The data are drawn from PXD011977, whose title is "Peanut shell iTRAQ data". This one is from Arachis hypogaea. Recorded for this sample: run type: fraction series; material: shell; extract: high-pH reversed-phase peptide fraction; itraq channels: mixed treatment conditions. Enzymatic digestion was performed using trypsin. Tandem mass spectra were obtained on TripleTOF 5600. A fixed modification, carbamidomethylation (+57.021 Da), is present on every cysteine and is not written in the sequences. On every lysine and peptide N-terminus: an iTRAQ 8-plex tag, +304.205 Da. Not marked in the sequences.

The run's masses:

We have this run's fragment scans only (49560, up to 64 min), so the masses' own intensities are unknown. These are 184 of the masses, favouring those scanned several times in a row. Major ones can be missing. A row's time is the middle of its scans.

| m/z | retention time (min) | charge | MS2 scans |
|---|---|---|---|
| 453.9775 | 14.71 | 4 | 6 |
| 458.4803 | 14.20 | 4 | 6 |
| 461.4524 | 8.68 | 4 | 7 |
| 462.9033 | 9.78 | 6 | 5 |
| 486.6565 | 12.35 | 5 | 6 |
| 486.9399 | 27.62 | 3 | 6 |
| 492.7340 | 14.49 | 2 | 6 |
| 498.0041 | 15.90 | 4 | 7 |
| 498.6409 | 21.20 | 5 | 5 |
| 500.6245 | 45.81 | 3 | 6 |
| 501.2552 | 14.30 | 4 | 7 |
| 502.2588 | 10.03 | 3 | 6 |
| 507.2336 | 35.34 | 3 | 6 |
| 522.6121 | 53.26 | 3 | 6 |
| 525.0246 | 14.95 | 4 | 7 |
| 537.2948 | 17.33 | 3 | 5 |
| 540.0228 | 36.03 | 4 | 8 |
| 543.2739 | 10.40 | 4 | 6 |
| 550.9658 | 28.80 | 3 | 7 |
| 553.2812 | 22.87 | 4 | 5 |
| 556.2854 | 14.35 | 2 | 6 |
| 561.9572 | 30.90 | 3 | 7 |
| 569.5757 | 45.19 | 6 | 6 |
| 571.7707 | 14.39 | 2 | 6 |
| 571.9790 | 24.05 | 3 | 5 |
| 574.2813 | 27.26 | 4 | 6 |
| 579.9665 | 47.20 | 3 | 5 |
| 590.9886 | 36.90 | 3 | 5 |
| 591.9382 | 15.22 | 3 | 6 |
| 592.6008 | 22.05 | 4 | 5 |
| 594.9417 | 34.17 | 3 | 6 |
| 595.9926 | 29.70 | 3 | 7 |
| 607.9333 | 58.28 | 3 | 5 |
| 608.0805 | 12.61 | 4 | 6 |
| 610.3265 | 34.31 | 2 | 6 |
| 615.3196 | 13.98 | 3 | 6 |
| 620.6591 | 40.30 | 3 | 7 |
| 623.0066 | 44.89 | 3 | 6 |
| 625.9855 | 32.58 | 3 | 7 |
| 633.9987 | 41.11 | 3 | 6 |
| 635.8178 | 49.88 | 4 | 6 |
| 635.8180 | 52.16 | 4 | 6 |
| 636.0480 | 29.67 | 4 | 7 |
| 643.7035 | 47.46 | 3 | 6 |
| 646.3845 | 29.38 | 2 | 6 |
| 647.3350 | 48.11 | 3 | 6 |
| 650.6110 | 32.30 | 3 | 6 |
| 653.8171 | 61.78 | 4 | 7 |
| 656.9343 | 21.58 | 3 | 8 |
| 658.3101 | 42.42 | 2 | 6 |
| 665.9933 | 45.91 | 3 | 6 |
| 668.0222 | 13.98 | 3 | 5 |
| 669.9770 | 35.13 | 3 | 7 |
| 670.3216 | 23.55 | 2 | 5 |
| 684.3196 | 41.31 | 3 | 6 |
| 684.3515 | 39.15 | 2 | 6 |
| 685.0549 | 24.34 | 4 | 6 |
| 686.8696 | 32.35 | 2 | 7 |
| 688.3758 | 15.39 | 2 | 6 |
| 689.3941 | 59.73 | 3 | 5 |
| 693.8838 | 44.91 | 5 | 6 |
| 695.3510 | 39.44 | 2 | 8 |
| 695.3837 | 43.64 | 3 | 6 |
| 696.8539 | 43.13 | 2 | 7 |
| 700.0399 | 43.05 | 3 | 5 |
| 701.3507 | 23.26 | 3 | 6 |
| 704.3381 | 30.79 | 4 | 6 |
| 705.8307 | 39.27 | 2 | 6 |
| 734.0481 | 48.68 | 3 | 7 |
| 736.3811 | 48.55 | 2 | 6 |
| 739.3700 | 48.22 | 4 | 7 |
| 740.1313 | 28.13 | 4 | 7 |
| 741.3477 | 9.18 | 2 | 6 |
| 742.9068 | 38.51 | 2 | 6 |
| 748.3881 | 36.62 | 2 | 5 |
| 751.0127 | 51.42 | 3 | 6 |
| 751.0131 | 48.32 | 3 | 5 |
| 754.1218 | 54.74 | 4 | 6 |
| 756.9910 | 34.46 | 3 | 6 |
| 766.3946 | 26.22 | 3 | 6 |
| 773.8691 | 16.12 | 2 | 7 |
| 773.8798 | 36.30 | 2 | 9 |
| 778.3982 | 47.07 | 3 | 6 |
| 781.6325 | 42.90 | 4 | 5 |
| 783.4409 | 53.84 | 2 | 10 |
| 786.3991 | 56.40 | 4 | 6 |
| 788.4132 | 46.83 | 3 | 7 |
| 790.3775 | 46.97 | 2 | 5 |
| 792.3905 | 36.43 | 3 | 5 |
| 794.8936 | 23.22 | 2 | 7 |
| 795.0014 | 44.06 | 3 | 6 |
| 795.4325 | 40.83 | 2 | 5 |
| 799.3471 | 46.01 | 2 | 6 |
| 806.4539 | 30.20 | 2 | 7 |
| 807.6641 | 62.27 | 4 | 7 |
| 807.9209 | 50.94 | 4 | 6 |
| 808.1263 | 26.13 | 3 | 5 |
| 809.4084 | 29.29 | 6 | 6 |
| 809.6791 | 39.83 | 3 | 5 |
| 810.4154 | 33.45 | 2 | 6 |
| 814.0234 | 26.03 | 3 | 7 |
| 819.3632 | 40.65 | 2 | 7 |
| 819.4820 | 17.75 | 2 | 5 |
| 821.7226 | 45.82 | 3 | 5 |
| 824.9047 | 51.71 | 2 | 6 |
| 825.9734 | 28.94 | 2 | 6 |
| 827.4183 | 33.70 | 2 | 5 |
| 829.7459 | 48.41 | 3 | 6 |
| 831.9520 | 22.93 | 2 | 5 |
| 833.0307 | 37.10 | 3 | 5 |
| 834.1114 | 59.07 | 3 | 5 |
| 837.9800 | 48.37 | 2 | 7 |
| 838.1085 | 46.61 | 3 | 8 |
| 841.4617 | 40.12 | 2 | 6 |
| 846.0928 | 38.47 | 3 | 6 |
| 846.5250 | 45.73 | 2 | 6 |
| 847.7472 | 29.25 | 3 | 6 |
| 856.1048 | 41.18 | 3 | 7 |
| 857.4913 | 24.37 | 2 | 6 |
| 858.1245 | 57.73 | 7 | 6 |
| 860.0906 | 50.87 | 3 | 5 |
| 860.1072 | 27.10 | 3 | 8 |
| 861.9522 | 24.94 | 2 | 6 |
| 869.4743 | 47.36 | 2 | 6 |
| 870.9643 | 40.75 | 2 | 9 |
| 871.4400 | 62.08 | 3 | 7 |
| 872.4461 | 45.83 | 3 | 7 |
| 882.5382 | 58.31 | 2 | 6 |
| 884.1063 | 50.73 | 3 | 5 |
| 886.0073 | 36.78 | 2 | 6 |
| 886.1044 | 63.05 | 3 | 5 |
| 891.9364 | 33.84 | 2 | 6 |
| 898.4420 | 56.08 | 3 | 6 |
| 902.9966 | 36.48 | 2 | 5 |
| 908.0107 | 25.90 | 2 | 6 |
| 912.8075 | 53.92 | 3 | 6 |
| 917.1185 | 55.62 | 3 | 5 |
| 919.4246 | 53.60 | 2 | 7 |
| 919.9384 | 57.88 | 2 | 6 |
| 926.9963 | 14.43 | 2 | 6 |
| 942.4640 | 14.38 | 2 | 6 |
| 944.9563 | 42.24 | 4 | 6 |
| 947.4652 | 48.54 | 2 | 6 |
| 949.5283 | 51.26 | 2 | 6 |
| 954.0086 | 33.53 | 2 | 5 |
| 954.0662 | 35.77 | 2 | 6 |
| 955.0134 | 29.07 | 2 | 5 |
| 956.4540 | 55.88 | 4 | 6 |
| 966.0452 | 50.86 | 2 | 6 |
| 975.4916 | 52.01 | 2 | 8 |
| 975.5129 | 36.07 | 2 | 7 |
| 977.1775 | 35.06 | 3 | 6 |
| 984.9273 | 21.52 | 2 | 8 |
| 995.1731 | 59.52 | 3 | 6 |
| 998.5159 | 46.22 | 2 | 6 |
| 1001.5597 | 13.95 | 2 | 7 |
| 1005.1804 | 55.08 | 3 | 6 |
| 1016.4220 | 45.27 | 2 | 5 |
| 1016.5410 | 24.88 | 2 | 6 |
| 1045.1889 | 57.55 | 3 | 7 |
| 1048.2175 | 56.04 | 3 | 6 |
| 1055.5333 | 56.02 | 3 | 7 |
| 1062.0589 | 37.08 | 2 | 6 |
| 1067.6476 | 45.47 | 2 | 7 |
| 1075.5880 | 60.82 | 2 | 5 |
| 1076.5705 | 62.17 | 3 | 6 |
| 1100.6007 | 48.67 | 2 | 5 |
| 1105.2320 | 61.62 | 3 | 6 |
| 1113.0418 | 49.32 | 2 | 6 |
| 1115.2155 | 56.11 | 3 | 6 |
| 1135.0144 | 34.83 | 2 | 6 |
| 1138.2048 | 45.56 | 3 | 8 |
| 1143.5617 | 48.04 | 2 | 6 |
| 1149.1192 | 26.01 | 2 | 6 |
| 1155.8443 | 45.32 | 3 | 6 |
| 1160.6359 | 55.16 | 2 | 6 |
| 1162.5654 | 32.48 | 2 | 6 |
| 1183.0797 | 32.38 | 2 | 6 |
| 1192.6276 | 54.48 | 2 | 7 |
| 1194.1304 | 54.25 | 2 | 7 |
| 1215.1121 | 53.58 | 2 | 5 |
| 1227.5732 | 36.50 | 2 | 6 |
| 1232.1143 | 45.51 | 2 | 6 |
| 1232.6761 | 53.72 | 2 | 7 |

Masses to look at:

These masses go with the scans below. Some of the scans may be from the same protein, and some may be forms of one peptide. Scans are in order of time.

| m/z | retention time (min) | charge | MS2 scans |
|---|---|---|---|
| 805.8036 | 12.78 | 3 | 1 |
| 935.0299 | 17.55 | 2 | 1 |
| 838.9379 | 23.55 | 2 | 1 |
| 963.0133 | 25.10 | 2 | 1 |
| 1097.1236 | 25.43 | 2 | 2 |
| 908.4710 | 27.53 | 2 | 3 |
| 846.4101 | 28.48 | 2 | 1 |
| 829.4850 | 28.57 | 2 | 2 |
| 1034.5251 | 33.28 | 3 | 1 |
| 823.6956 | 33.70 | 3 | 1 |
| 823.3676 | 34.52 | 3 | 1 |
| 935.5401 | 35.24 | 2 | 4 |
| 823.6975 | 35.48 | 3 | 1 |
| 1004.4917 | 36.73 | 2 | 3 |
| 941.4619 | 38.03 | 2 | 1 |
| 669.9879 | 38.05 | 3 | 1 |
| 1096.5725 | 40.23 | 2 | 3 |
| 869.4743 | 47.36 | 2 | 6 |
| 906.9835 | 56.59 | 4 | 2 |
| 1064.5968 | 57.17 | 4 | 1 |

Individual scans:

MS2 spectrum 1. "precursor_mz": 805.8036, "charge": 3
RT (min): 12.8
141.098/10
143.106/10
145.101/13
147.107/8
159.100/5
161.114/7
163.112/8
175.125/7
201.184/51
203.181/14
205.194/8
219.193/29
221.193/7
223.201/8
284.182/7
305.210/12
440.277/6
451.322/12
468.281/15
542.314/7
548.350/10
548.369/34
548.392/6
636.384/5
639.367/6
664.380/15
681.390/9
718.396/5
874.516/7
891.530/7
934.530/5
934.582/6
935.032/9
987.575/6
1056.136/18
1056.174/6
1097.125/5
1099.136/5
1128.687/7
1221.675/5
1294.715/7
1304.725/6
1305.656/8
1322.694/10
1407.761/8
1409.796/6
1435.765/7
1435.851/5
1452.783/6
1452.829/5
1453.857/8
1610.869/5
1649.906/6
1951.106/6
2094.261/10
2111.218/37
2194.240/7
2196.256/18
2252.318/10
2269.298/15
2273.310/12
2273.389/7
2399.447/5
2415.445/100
Peak assignments: 451.32 y1 +K, 548.37 y2 +P, 468.28 b1 +Y, 681.39 b3 +GR, 891.53 b5 +PL, 1221.68 b8 +LGC, 1322.69 b9 +T, 1435.77 b10 +I, 718.40 b10^2, 934.53 b11^2 +K, 664.38 b3-NH3, 874.52 b5-NH3, 987.58 b6-NH3, 1304.73 b9-H2O, 1305.66 b9-NH3, 440.28 a1, 1294.72 a9, 2415.45 p, 305.21 intact tag, 935.03 b11^2+i
Putative IDs:
  YGRPLLGCTIKPK (confident)

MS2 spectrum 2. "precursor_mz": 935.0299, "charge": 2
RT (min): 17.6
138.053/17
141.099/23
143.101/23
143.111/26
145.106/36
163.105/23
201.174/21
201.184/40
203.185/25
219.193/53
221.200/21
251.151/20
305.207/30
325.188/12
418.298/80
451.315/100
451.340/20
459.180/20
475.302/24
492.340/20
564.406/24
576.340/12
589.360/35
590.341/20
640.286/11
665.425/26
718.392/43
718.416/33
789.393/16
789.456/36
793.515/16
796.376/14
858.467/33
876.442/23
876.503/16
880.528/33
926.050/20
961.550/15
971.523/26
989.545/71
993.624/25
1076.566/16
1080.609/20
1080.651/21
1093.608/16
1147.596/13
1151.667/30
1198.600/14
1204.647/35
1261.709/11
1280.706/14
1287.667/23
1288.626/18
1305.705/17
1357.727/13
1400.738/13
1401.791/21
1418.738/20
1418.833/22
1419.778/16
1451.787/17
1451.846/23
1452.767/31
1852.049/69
Peak assignments: 451.32 y1 +K, 564.41 y2 +I, 665.43 y3 +T, 793.52 y4 +Q, 880.53 y5 +S, 993.62 y6 +I, 1080.65 y7 +S, 1151.67 y8 +A, 576.34 y8^2, 1280.71 y9 +E, 1451.79 y11 +GN, 418.30 b1 +L, 475.30 b2 +G, 589.36 b3 +N, 718.39 b4 +E, 789.46 b5 +A, 876.50 b6 +S, 989.55 b7 +I, 1076.57 b8 +S, 1204.65 b9 +Q, 1305.71 b10 +T, 1418.74 b11 +I, 858.47 b6-H2O, 971.52 b7-H2O, 1287.67 b10-H2O, 1288.63 b10-NH3, 1400.74 b11-H2O, 1401.79 b11-NH3, 961.55 a7, 926.05 p-H2O^2, 305.21 intact tag, 1452.77 y11+i
Putative IDs:
  LGNEASISQTIK (confident)

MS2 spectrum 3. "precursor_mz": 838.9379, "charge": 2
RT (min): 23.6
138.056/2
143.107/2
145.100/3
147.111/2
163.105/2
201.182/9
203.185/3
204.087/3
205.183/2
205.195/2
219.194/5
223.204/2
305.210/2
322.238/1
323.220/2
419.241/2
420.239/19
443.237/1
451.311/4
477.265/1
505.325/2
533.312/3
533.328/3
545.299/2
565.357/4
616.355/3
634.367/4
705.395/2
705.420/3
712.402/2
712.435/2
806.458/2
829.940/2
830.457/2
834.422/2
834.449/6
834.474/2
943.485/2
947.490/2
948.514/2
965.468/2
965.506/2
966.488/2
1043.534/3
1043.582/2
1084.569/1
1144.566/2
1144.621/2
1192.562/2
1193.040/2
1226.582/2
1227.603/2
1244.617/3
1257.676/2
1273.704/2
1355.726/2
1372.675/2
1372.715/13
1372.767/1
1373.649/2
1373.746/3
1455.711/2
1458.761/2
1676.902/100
Peak assignments: 451.31 y1 +K, 565.36 y2 +N, 712.44 y3 +F, 1043.53 y6 +AEM, 1144.62 y7 +T, 1257.68 y8 +I, 420.24 b1 +D, 533.33 b2 +I, 634.37 b3 +T, 705.42 b4 +A, 834.45 b5 +E, 965.51 b6 +M, 1226.58 b8 +FN, 616.36 b3-H2O, 947.49 b6-H2O, 505.33 a2, 806.46 a5, 829.94 p-H2O^2, 830.46 p-NH3^2, 1676.90 p, 305.21 intact tag, 1227.60 b8+i
Putative IDs:
  DITAEMFNK (confident)

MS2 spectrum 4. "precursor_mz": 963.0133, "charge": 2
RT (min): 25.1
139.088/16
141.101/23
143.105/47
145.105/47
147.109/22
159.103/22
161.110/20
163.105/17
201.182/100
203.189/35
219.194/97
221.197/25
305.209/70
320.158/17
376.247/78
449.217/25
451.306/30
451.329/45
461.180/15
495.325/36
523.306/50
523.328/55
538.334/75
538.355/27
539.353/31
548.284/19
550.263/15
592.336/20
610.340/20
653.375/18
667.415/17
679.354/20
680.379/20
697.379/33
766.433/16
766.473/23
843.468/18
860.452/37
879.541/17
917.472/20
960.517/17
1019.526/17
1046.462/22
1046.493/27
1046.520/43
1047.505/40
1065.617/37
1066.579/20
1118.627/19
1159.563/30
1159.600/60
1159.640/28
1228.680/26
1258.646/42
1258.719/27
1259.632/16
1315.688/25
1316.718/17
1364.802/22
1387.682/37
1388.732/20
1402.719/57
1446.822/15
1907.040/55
Peak assignments: 451.33 y1 +K, 538.36 y2 +S, 667.42 y3 +E, 766.47 y4 +V, 879.54 y5 +I, 1065.62 y7 +GE, 1228.68 y8 +Y, 1315.69 y9 +S, 1402.72 y10 +S, 376.25 b1 +A, 523.33 b2 +F, 610.34 b3 +S, 697.38 b4 +S, 860.45 b5 +Y, 917.47 b6 +G, 1046.52 b7 +E, 1159.60 b8 +I, 1258.65 b9 +V, 1387.68 b10 +E, 766.43 y11-H2O^2, 592.34 b3-H2O, 679.35 b4-H2O, 495.33 a2, 305.21 intact tag, 1047.51 b7+i, 1259.63 b9+i
Putative IDs:
  AFSSYGEIVESK (confident)

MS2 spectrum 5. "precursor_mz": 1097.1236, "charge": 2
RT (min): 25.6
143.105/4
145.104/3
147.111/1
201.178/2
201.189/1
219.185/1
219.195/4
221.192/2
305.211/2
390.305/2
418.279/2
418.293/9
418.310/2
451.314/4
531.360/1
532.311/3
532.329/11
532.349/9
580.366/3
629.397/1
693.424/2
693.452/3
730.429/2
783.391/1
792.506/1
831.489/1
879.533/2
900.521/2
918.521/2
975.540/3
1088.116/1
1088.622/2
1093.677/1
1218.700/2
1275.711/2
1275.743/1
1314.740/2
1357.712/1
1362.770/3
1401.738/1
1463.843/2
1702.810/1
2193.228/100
Peak assignments: 451.31 y1 +K, 580.37 y2 +E, 693.45 y3 +L, 792.51 y4 +V, 879.53 y5 +S, 1218.70 y8 +PEI, 1275.74 y9 +G, 1362.77 y10 +S, 1463.84 y11 +T, 418.29 b1 +I, 532.35 b2 +N, 629.40 b3 +P, 730.43 b4 +T, 831.49 b5 +T, 918.52 b6 +S, 975.54 b7 +G, 1314.74 b10 +PEI, 1401.74 b11 +S, 900.52 b6-H2O, 390.31 a1, 1088.12 p-H2O^2, 1088.62 p-NH3^2, 2193.23 p, 305.21 intact tag
Putative IDs:
  INPTTSGPEISVLEK (confident)

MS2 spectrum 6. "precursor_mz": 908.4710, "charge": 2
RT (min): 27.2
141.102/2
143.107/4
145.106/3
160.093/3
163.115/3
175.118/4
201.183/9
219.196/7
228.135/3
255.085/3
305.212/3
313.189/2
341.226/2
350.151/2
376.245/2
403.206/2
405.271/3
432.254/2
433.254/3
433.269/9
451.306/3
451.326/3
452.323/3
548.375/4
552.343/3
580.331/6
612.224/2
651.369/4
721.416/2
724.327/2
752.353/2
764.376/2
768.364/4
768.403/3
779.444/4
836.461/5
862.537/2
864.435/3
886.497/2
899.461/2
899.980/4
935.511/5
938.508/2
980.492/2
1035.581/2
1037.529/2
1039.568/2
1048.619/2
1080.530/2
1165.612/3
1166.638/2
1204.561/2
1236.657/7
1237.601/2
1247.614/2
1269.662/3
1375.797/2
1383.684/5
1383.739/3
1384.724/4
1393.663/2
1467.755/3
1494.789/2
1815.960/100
Peak assignments: 175.12 y1 +R, 768.36 y6, 980.49 y8 +VI, 1037.53 y9 +G, 1165.61 y10 +Q, 1236.66 y11 +A, 1383.68 y12 +F, 433.27 b1 +Q, 580.33 b2 +F, 651.37 b3 +A, 779.44 b4 +Q, 836.46 b5 +G, 935.51 b6 +V, 1048.62 b7 +I, 864.44 y7-NH3, 405.27 a1, 552.34 a2, 899.46 p-H2O^2, 899.98 p-NH3^2, 1815.96 p, 305.21 intact tag
Putative IDs:
  QFAQGVIPTTYMR (confident)

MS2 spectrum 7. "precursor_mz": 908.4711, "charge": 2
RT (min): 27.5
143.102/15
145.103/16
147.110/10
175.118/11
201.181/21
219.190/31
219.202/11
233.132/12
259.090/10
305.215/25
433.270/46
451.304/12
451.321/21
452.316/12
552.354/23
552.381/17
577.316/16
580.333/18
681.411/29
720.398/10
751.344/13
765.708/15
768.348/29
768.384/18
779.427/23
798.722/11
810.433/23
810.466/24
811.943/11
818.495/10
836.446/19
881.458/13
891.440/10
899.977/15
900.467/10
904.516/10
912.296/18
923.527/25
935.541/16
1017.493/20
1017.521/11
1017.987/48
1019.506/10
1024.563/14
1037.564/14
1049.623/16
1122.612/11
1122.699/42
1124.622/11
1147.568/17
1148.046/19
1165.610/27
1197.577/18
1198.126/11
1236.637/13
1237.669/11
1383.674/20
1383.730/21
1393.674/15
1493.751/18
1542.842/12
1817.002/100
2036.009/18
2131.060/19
Same precursor as scan 6 and at about the same time. The peaks in common include that scan's b1, b2, b4, b5, y1, y10 and y11.
Peak assignments: 175.12 y1 +R, 768.38 y6, 881.46 y7 +I, 1037.56 y9 +GV, 1165.61 y10 +Q, 1236.64 y11 +A, 1383.73 y12 +F, 433.27 b1 +Q, 580.33 b2 +F, 779.43 b4 +AQ, 836.45 b5 +G, 935.54 b6 +V, 751.34 y6-NH3, 1019.51 y9-H2O, 1147.57 y10-H2O, 1493.75 b11-NH3, 552.35 a2, 899.98 p-NH3^2, 305.22 intact tag, 900.47 p-NH3^2+i
Putative IDs:
  QFAQGVIPTTYMR (confident)

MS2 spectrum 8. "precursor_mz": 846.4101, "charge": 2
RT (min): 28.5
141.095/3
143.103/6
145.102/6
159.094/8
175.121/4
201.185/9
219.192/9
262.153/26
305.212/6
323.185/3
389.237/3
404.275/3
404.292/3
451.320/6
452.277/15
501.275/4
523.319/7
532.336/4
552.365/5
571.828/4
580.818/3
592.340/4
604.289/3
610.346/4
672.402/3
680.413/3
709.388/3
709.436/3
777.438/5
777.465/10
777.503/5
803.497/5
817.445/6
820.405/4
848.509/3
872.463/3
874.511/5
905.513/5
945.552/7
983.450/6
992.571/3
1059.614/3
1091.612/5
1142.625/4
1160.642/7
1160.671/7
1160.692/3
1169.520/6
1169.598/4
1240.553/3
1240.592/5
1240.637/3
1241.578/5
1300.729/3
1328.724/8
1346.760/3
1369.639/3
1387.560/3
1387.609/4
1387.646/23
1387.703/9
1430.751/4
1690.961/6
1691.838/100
Peak assignments: 175.12 y1 +R, 262.15 y2 +S, 604.29 y5 +VQN(deam), 820.41 y7 +SE, 983.45 y8 +Y, 1169.52 y10 +SV, 1240.59 y11 +A, 452.28 b1 +F, 523.32 b2 +A, 610.35 b3 +S, 709.44 b4 +V, 872.46 b5 +Y, 1430.75 b10, 592.34 b3-H2O, 1169.60 b8-H2O, 305.21 intact tag, 1241.58 y11+i
Putative IDs:
  FASVYSEVQN(deam)SR (fairly confident)
  FASVYSEVQ(deam)NSR (doubtful)
Localization is not certain.

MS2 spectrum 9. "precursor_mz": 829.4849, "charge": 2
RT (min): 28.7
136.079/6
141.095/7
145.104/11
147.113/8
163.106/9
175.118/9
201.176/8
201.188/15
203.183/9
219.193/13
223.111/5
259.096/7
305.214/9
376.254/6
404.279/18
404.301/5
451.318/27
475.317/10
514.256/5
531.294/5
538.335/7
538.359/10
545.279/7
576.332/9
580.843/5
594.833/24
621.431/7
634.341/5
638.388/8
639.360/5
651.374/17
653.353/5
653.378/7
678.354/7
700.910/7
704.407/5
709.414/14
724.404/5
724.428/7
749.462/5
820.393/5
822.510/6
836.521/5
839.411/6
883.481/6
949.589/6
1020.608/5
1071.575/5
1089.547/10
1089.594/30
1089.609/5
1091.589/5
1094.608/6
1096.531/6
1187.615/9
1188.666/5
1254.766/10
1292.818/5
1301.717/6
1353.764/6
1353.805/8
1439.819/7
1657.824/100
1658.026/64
Peak assignments: 451.32 y1 +K, 621.43 y3 +GL, 749.46 y4 +Q, 836.52 y5 +S, 949.59 y6 +L, 1020.61 y7 +A, 1254.77 y9 +AY, 404.28 b1 +V, 475.32 b2 +A, 638.39 b3 +Y, 709.41 b4 +A, 822.51 b5 +L, 1094.61 b8 +SQG, 1658.03 p, 305.21 intact tag
Putative IDs:
  VAYALSQGLK (confident)

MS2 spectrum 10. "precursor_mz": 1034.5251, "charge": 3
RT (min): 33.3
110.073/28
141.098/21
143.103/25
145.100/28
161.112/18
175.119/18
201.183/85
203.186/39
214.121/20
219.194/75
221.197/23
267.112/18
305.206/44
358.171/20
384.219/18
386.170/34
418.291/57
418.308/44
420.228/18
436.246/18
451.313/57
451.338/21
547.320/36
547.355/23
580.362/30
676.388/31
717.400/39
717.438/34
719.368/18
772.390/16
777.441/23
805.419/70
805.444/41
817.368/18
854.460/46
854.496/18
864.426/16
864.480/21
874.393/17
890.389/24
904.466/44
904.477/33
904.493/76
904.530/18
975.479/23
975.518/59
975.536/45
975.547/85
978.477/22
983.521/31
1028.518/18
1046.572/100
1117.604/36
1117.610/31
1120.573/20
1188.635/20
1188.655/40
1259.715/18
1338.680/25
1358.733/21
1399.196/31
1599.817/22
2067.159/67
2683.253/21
Peak assignments: 451.31 y1 +K, 580.36 y2 +E, 717.44 y3 +H, 854.50 y4 +H, 983.52 y5 +E, 1120.57 y6 +H, 1338.68 y8 +AF, 1599.82 y11 +GGF, 1028.52 y17^2, 418.29 b1 +I, 547.36 b2 +E, 676.39 b3 +E, 805.42 b4 +E, 904.49 b5 +V, 975.54 b6 +A, 1046.57 b7 +A, 1117.60 b8 +A, 1188.64 b9 +A, 1259.72 b10 +A, 1358.73 b11 +V, 214.12 int AAA, 110.07 imm(H)
Putative IDs:
  IEEEVAAAAAVGSGGFAFHEHHEK (confident)

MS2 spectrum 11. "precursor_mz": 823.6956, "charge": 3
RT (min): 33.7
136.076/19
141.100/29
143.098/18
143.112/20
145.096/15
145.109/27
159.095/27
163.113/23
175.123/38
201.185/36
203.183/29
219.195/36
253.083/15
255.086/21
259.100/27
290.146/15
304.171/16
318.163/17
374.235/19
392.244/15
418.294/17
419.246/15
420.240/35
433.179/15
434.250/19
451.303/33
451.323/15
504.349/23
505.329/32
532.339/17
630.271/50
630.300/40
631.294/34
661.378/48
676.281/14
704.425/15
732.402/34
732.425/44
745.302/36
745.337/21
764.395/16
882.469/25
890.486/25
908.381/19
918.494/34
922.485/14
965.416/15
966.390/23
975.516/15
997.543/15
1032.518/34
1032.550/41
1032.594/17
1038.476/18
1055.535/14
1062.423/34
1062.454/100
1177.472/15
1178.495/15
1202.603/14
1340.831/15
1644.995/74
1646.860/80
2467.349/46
Peak assignments: 175.12 y1 +R, 304.17 y2 +E, 630.30 y4 +YY, 745.30 y5 +N(deam), 908.38 y6 +Y, 965.42 y7 +G, 1062.45 y8 +P, 1177.47 y9 +D, 419.25 b1 +N, 532.34 b2 +L, 661.38 b3 +E, 732.43 b4 +A, 918.49 b5 +W, 975.52 b6 +G, 1032.55 b7 +G, 504.35 a2, 704.43 a4, 433.18 int GLM(ox)D, 136.08 imm(Y), 1178.50 y9+i
Putative IDs:
  NLEAWGGLM(ox)DPGYN(deam)YYER (confident)

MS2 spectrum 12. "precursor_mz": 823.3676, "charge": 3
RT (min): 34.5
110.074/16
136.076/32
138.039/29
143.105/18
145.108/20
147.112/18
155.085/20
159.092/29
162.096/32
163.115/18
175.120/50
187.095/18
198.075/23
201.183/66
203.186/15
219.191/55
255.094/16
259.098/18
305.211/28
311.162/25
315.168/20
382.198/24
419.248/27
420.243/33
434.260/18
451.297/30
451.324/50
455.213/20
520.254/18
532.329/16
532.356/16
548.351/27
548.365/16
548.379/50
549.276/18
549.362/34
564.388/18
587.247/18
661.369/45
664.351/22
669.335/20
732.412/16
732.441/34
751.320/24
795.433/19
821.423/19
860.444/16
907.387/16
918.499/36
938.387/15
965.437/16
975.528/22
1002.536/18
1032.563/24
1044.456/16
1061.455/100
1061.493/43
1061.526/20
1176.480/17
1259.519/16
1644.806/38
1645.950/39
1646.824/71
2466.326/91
Relative to scan 11, this peptide measures about 0.98 Da lighter. Recurring here: scan 11's b1, b2, b3, b4, b5, b6, b7 and y1. Shifted by that mass: that scan's y6 to 907.39, y8 to 1061.46, y9 to 1176.48.
Peak assignments: 175.12 y1 +R, 907.39 y6, 1061.46 y8 +PG, 1176.48 y9 +D, 419.25 b1 +N, 532.33 b2 +L, 661.37 b3 +E, 732.41 b4 +A, 918.50 b5 +W, 975.53 b6 +G, 1032.56 b7 +G, 1044.46 y8-NH3, 1259.52 y10-CH4SO, 136.08 imm(Y), 159.09 imm(W), 305.21 intact tag
Putative IDs:
  NLEAWGGLM(ox)DPGYNYYER (confident)

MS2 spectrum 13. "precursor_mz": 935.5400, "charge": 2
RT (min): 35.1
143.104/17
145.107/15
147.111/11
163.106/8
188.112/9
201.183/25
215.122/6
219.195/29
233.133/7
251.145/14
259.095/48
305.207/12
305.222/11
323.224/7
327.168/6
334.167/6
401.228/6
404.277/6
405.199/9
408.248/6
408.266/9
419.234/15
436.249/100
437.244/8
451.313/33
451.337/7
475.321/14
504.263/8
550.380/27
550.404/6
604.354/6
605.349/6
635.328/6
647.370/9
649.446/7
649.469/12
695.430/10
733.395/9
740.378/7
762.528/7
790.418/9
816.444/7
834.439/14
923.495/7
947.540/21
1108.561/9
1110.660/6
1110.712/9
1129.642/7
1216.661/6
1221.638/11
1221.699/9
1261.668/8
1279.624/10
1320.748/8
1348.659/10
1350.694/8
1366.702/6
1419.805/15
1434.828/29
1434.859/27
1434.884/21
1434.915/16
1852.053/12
Peak assignments: 451.31 y1 +K, 550.38 y2 +V, 649.45 y3 +V, 762.53 y4 +L, 1110.66 y7 +YNA, 1434.86 y10 +PNI, 436.25 b1 +M, 647.37 b3 +PN, 923.50 b5 +IY, 1108.56 b7 +NA, 1221.64 b8 +L, 1320.75 b9 +V, 1419.81 b10 +V, 408.27 a1, 305.21 intact tag
Putative IDs:
  MPNIYNALVVK (confident)

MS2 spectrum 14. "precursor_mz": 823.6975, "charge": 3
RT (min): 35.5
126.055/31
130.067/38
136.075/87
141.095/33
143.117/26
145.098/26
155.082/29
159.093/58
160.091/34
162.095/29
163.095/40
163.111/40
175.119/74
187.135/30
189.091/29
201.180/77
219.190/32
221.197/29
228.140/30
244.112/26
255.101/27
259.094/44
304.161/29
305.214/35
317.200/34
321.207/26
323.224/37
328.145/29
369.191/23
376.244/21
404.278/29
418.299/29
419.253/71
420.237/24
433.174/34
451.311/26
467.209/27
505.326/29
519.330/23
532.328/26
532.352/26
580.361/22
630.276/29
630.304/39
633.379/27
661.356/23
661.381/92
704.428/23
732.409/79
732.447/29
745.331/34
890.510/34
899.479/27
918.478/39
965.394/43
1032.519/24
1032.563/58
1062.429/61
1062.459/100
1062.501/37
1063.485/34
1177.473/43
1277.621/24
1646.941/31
The same precursor as scan 11, but 2 min later. Recurring here: that scan's b2, b3, b4, b5, b7, y1, y8 and y9.
Peak assignments: 175.12 y1 +R, 304.16 y2 +E, 467.21 y3 +Y, 630.28 y4 +Y, 745.33 y5 +N(deam), 965.39 y7 +GY, 1062.46 y8 +P, 1177.47 y9 +D, 419.25 b1 +N, 532.33 b2 +L, 661.38 b3 +E, 732.41 b4 +A, 918.48 b5 +W, 1032.56 b7 +GG, 633.38 a3, 704.43 a4, 890.51 a5, 433.17 int GLM(ox)D, 136.08 imm(Y), 159.09 imm(W), 305.21 intact tag
Putative IDs:
  NLEAWGGLM(ox)DPGYN(deam)YYER (confident)

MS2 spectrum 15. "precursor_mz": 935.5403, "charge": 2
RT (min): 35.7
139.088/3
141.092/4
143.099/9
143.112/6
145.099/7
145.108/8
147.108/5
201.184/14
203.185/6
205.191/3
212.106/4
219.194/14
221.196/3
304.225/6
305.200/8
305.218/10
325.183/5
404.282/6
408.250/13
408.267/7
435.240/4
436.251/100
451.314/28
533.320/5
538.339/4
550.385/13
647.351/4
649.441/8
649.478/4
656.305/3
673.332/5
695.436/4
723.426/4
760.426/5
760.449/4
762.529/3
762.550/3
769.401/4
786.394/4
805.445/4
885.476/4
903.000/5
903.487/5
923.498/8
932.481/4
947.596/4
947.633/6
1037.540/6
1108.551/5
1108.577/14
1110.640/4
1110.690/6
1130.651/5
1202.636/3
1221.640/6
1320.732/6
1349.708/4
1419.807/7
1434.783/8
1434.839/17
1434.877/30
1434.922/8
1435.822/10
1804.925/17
Same precursor as scan 13. Recurring here: that scan's b8, b9, b10, y1, y2, y3, y4 and y10.
Peak assignments: 451.31 y1 +K, 550.39 y2 +V, 649.44 y3 +V, 762.53 y4 +L, 947.63 y6 +NA, 1110.69 y7 +Y, 1434.88 y10 +PNI, 436.25 b1 +M, 533.32 b2 +P, 647.35 b3 +N, 760.43 b4 +I, 923.50 b5 +Y, 1037.54 b6 +N, 1108.58 b7 +A, 1221.64 b8 +L, 1320.73 b9 +V, 1419.81 b10 +V, 408.25 a1, 212.11 int PN, 325.18 int PNI, 673.33 int PNIYNA, 305.22 intact tag
Putative IDs:
  MPNIYNALVVK (confident)

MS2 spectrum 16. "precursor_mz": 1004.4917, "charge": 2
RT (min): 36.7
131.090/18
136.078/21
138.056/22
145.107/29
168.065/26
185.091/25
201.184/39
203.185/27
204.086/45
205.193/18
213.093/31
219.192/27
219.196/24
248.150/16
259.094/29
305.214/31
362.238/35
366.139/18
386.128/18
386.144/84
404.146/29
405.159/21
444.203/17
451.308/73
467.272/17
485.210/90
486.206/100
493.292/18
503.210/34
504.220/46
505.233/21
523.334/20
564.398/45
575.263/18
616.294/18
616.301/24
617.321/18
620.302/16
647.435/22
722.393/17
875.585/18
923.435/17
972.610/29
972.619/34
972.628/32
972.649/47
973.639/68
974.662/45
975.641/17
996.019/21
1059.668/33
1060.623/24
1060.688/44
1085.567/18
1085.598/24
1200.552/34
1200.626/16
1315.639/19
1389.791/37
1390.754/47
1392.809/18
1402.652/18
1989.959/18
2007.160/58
Peak assignments: 722.39 y6, 1085.57 y9 +TYV, 1200.63 y10 +D, 1315.64 y11 +D, 1402.65 y12 +S, 362.24 b1 +G, 493.29 b2 +M, 923.44 b6, 996.02 p-NH3^2, 136.08 imm(Y), 305.21 intact tag
Putative IDs:
  GMISDDTYVVFETAR (fairly confident)

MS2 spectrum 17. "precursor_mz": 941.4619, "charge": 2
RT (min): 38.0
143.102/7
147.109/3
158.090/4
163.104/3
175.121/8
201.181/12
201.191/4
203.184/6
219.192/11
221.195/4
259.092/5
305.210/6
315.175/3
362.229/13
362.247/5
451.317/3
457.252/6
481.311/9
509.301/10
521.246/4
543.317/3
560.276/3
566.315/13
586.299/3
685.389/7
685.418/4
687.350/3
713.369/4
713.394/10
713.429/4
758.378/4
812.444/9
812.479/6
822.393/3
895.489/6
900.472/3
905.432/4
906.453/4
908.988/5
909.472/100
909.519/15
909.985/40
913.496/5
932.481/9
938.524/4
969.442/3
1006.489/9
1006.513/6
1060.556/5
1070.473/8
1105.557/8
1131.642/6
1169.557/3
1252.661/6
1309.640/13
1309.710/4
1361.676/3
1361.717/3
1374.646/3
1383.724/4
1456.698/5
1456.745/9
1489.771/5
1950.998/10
Peak assignments: 175.12 y1 +R, 521.25 y4 +QAM(ox), 822.39 y7 +ATE, 969.44 y8 +F, 1070.47 y9 +T, 1169.56 y10 +V, 687.35 y12^2 +GF, 362.23 b1 +G, 509.30 b2 +F, 566.32 b3 +G, 713.39 b4 +F, 812.44 b5 +V, 913.50 b6 +T, 1060.56 b7 +F, 1131.64 b8 +A, 1361.72 b10 +TE, 1489.77 b11 +Q, 158.09 y1-NH3, 457.25 y4-CH4SO, 586.30 y5-CH4SO, 758.38 y7-CH4SO, 905.43 y8-CH4SO, 1006.49 y9-CH4SO, 1105.56 y10-CH4SO, 1309.64 y12-CH4SO, 1456.70 y13-CH4SO, 895.49 b6-H2O, 481.31 a2, 685.39 a4, 909.47 p-CH4SO^2, 932.48 p-H2O^2, 305.21 intact tag, 909.99 p-CH4SO^2+i
Putative IDs:
  GFGFVTFATEQAM(ox)R (confident)

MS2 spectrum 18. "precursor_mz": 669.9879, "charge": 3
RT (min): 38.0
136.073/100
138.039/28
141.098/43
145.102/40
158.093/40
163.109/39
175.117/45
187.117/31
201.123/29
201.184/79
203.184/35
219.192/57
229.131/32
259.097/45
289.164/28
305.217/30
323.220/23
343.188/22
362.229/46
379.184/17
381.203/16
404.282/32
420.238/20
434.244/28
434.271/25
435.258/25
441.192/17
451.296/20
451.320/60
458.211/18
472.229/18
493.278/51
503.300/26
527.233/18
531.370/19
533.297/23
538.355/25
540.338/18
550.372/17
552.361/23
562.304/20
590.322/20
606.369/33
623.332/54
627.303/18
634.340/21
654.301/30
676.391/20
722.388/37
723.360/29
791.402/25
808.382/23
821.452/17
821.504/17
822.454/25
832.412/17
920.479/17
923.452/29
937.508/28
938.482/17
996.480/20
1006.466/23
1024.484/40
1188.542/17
The same neutral mass as scan 16, in a different charge state. The peaks in common include that scan's b1, b6 and y6.
Peak assignments: 175.12 y1 +R, 623.33 y5, 722.39 y6 +V, 821.45 y7 +V, 362.23 b1 +G, 493.28 b2 +M, 606.37 b3 +I, 923.45 b6 +SDD, 1024.48 b7 +T, 158.09 y1-NH3, 229.13 y2-NH3, 1006.47 b7-H2O, 136.07 imm(Y), 305.22 intact tag
Putative IDs:
  GMISDDTYVVFETAR (confident)

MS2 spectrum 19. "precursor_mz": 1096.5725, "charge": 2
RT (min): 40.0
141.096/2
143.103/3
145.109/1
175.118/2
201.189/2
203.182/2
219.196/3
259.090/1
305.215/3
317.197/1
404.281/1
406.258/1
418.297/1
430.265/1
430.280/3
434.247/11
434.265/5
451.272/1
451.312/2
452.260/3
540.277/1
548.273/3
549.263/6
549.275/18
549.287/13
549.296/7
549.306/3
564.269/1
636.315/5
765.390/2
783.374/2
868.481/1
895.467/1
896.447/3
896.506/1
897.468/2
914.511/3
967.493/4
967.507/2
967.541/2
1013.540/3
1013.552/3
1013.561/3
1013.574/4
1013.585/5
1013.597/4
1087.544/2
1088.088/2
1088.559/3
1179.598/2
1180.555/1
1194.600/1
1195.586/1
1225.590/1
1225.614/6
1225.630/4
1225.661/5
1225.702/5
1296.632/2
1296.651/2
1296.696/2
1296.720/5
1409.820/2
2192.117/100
Peak assignments: 175.12 y1 +R, 317.20 y3 +AA, 430.28 y4 +L, 914.51 y8, 1013.57 y9 +V, 1225.66 y11 +PD, 1296.70 y12 +A, 1409.82 y13 +L, 434.25 b1 +E, 549.29 b2 +N(deam), 636.32 b3 +S, 783.37 b4 +F, 896.45 b5 +L, 967.51 b6 +A, 1179.60 b8 +PD, 896.51 y8-H2O, 897.47 y8-NH3, 765.39 b4-H2O, 406.26 a1, 868.48 a5, 1087.54 p-H2O^2, 1088.09 p-NH3^2, 305.22 intact tag
Putative IDs:
  EN(deam)SFLAPDVNLQELAAR (confident)

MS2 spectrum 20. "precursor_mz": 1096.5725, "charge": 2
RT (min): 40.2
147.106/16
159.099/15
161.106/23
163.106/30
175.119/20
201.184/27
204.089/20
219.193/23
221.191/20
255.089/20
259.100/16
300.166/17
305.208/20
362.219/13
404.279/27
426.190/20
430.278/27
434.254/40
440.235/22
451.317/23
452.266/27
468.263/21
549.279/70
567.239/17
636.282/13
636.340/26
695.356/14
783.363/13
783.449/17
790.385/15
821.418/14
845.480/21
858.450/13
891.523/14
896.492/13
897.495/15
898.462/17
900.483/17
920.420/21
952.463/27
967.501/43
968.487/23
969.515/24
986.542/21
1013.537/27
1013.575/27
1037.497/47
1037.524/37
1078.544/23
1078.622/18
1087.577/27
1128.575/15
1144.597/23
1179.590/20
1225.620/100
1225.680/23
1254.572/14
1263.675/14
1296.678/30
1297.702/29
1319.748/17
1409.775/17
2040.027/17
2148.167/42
Same precursor as scan 19 and at about the same time. Recurring here: scan 19's b4, b6, b8, y1, y4, y9, y11 and y12.
Peak assignments: 175.12 y1 +R, 430.28 y4 +LAA, 1013.58 y9, 1128.58 y10 +D, 1225.68 y11 +P, 1296.68 y12 +A, 1409.78 y13 +L, 434.25 b1 +E, 549.28 b2 +N(deam), 783.36 b4 +SF, 896.49 b5 +L, 967.50 b6 +A, 1179.59 b8 +PD, 300.17 y3-NH3, 783.45 y7-NH3, 897.50 y8-NH3, 1087.58 p-H2O^2, 305.21 intact tag, 1297.70 y12+i
Putative IDs:
  EN(deam)SFLAPDVNLQELAAR (confident)

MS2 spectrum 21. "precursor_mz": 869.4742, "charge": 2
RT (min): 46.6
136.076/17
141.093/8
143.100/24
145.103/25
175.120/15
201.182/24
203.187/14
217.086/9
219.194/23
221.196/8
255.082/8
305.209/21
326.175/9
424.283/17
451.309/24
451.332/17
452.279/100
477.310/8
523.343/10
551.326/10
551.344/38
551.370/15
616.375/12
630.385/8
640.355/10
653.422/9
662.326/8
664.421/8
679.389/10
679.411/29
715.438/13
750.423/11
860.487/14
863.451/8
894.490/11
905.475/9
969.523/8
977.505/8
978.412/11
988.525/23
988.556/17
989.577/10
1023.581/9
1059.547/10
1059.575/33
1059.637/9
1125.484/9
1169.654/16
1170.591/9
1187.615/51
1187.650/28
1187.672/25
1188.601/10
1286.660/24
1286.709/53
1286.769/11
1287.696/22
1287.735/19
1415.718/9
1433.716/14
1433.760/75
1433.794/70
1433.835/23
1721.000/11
Peak assignments: 175.12 y1 +R, 616.38 y6, 715.44 y7 +V, 988.56 y10 +GSE, 1059.58 y11 +A, 1187.65 y12 +Q, 1286.71 y13 +V, 452.28 b1 +F, 551.34 b2 +V, 679.41 b3 +Q, 750.42 b4 +A, 894.49 b6 +GS, 1023.58 b7 +E, 1169.65 y12-H2O, 1170.59 y12-NH3, 424.28 a1, 523.34 a2, 860.49 p-H2O^2, 305.21 intact tag, 1287.70 y13+i
Putative IDs:
  FVQAGSEVSALLGR (confident)

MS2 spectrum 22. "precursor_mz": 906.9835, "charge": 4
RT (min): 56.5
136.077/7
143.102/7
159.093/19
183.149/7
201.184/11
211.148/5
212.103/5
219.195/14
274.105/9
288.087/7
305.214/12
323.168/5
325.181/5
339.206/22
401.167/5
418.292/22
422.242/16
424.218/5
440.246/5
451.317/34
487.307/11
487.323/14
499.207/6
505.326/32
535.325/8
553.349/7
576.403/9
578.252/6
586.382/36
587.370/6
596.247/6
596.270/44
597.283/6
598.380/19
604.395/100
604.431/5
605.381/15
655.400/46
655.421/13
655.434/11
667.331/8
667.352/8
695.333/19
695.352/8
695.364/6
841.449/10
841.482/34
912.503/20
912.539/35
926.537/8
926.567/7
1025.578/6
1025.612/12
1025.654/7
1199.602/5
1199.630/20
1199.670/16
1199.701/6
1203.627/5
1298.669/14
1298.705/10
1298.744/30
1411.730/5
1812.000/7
Peak assignments: 451.32 y1 +K, 598.38 y2 +F, 655.40 y3 +G, 841.48 y4 +W, 912.54 y5 +A, 1025.61 y6 +I, 1411.73 y10, 418.29 b1 +I, 505.33 b2 +S, 604.40 b3 +V, 926.57 b6 +PPQ, 1199.67 b9 +TGD, 1298.74 b10 +V, 487.32 b2-H2O, 586.38 b3-H2O, 576.40 a3, 274.11 int TGD, 288.09 int N(deam)GD, 323.17 int PPQ, 339.21 int PLQ, 401.17 int LN(deam)GD, 422.24 int VPPQ, 424.22 int PPQT, 440.25 int PLQT, 499.21 int PQTGD, 596.27 int PPQTGD, 136.08 imm(Y), 159.09 imm(W), 305.21 intact tag, 597.28 int PPQTGD+i
Putative IDs:
  ISVPPQTGDVPLQTLYSLN(deam)GDVIAWGFK (leaning)
  ISVPPQTGDVPLQTLYSLNGDVIAWGFK with an M+1 precursor (doubtful)
Either deamidation, or the instrument picked a heavier isotope.

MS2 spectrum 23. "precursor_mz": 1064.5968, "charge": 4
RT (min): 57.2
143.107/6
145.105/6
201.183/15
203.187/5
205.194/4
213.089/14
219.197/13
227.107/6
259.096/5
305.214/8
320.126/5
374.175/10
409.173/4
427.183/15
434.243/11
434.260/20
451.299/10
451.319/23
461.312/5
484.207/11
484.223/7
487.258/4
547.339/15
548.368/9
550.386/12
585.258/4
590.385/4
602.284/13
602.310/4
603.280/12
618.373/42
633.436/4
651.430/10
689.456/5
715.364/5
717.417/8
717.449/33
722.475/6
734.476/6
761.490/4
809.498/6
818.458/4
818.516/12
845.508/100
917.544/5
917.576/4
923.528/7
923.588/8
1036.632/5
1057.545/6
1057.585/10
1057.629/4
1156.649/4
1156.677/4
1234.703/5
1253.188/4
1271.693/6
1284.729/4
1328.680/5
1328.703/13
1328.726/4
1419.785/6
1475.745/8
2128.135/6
Peak assignments: 451.32 y1 +K, 550.39 y2 +V, 651.43 y3 +T, 722.48 y4 +A, 809.50 y5 +S, 923.53 y6 +N, 1036.63 y7 +I, 1284.73 y19^2, 434.26 b1 +E, 547.34 b2 +L, 618.37 b3 +A, 717.45 b4 +V, 845.51 b5 +Q, 1057.59 b7 +PD, 1156.65 b8 +V, 1271.69 b9 +D, 1328.70 b10 +G, 1475.75 b11 +F, 1253.19 b19^2, 633.44 y3-H2O, 818.46 y12-H2O^2, 590.39 a3, 689.46 a4, 213.09 int PD, 320.13 int DGF, 374.18 int PEF, 427.18 int PDVD, 484.21 int PDVDG, 487.26 int PEFI, 602.28 int PEFID, 715.36 int PEFIDI, 305.21 intact tag
Putative IDs:
  ELAVQPDVDGFLVGGASLKPEFIDIINSATVK (confident)

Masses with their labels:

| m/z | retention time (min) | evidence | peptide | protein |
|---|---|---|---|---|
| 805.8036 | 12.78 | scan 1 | YGRPLLGCTIKPK | Ribulose bisphosphate carboxylase large chain (A0A445AH34) |
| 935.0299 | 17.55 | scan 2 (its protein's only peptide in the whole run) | LGNEASISQTIK | DUF642 domain-containing protein (A0A444Y1E4) (rests on one peptide) |
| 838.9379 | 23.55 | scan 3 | DITAEMFNK | MSP domain-containing protein (A0A444Z8T6) |
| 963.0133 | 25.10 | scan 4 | AFSSYGEIVESK | RRM domain-containing protein (A0A445CE24) |
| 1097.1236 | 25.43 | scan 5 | INPTTSGPEISVLEK | ATP synthase subunit beta, plastid (A0A445AGZ1) |
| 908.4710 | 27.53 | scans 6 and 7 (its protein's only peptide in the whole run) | QFAQGVIPTTYMR | Polyribonucleotide nucleotidyltransferase 2, mitochondrial (A0A445D3J6) (rests on one peptide) |
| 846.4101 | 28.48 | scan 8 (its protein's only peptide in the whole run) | FASVYSEVQN(deam)SR (site uncertain) | Phosphofructokinase domain-containing protein (A0A445AXV1) (rests on one peptide) |
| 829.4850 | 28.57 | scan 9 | VAYALSQGLK | Triosephosphate isomerase (A0A445BVJ1) |
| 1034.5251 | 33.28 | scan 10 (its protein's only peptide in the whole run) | IEEEVAAAAAVGSGGFAFHEHHEK | Abscisic stress-ripening protein (A0A444XUG3) (rests on one peptide) |
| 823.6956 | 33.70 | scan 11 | NLEAWGGLM(ox)DPGYN(deam)YYER | PLAT domain-containing protein (A0A445B8Z9) |
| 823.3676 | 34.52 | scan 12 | NLEAWGGLM(ox)DPGYNYYER | PLAT domain-containing protein (A0A445B8Z9) |
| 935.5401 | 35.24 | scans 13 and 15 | MPNIYNALVVK | ATP synthase subunit beta, plastid (A0A445AGZ1) |
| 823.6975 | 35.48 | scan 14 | NLEAWGGLM(ox)DPGYN(deam)YYER | PLAT domain-containing protein (A0A445B8Z9) |
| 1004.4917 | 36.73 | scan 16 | GMISDDTYVVFETAR | Vesicle-fusing ATPase (A0A444ZWR3) |
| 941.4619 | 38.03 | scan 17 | GFGFVTFATEQAM(ox)R | RRM domain-containing protein (A0A445CE24) |
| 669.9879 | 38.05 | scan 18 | GMISDDTYVVFETAR | Vesicle-fusing ATPase (A0A444ZWR3) |
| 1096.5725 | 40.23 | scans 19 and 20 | EN(deam)SFLAPDVNLQELAAR | Vesicle-fusing ATPase (A0A444ZWR3) |
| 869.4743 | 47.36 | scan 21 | FVQAGSEVSALLGR | ATP synthase subunit beta, plastid (A0A445AGZ1) |
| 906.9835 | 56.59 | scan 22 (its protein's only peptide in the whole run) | ISVPPQTGDVPLQTLYSLN(deam)GDVIAWGFK (uncertain) | DUF642 domain-containing protein (A0A444Y1E4) (rests on one peptide) |
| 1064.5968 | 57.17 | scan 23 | ELAVQPDVDGFLVGGASLKPEFIDIINSATVK | Triosephosphate isomerase (A0A445BVJ1) |

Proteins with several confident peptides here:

- Scans 2 and 22: 2 peptides of DUF642 domain-containing protein (Ahy_B08g091074, A0A444Y1E4). These scans cover residues 91-102 and 127-154 of its 367 residues.
- Scans 4 and 17: 2 peptides of RRM domain-containing protein (Ahy_A07g035558, A0A445CE24). These scans cover residues 27-38 and 50-63 of its 184 residues.
- Scans 5, 13, 15 and 21: 3 peptides of ATP synthase subunit beta, plastid (Ahy_B02g059665, A0A445AGZ1). These scans cover residues 3-17, 34-44 and 272-285 of its 617 residues.
- Scans 9 and 23: 2 peptides of Triosephosphate isomerase (Ahy_A08g039181, A0A445BVJ1). These scans cover residues 114-123 and 220-251 of its 253 residues.
- Scans 16, 18, 19 and 20: 2 peptides of Vesicle-fusing ATPase (Ahy_B03g063224, A0A444ZWR3). These scans cover residues 182-196 and 422-438 of its 748 residues.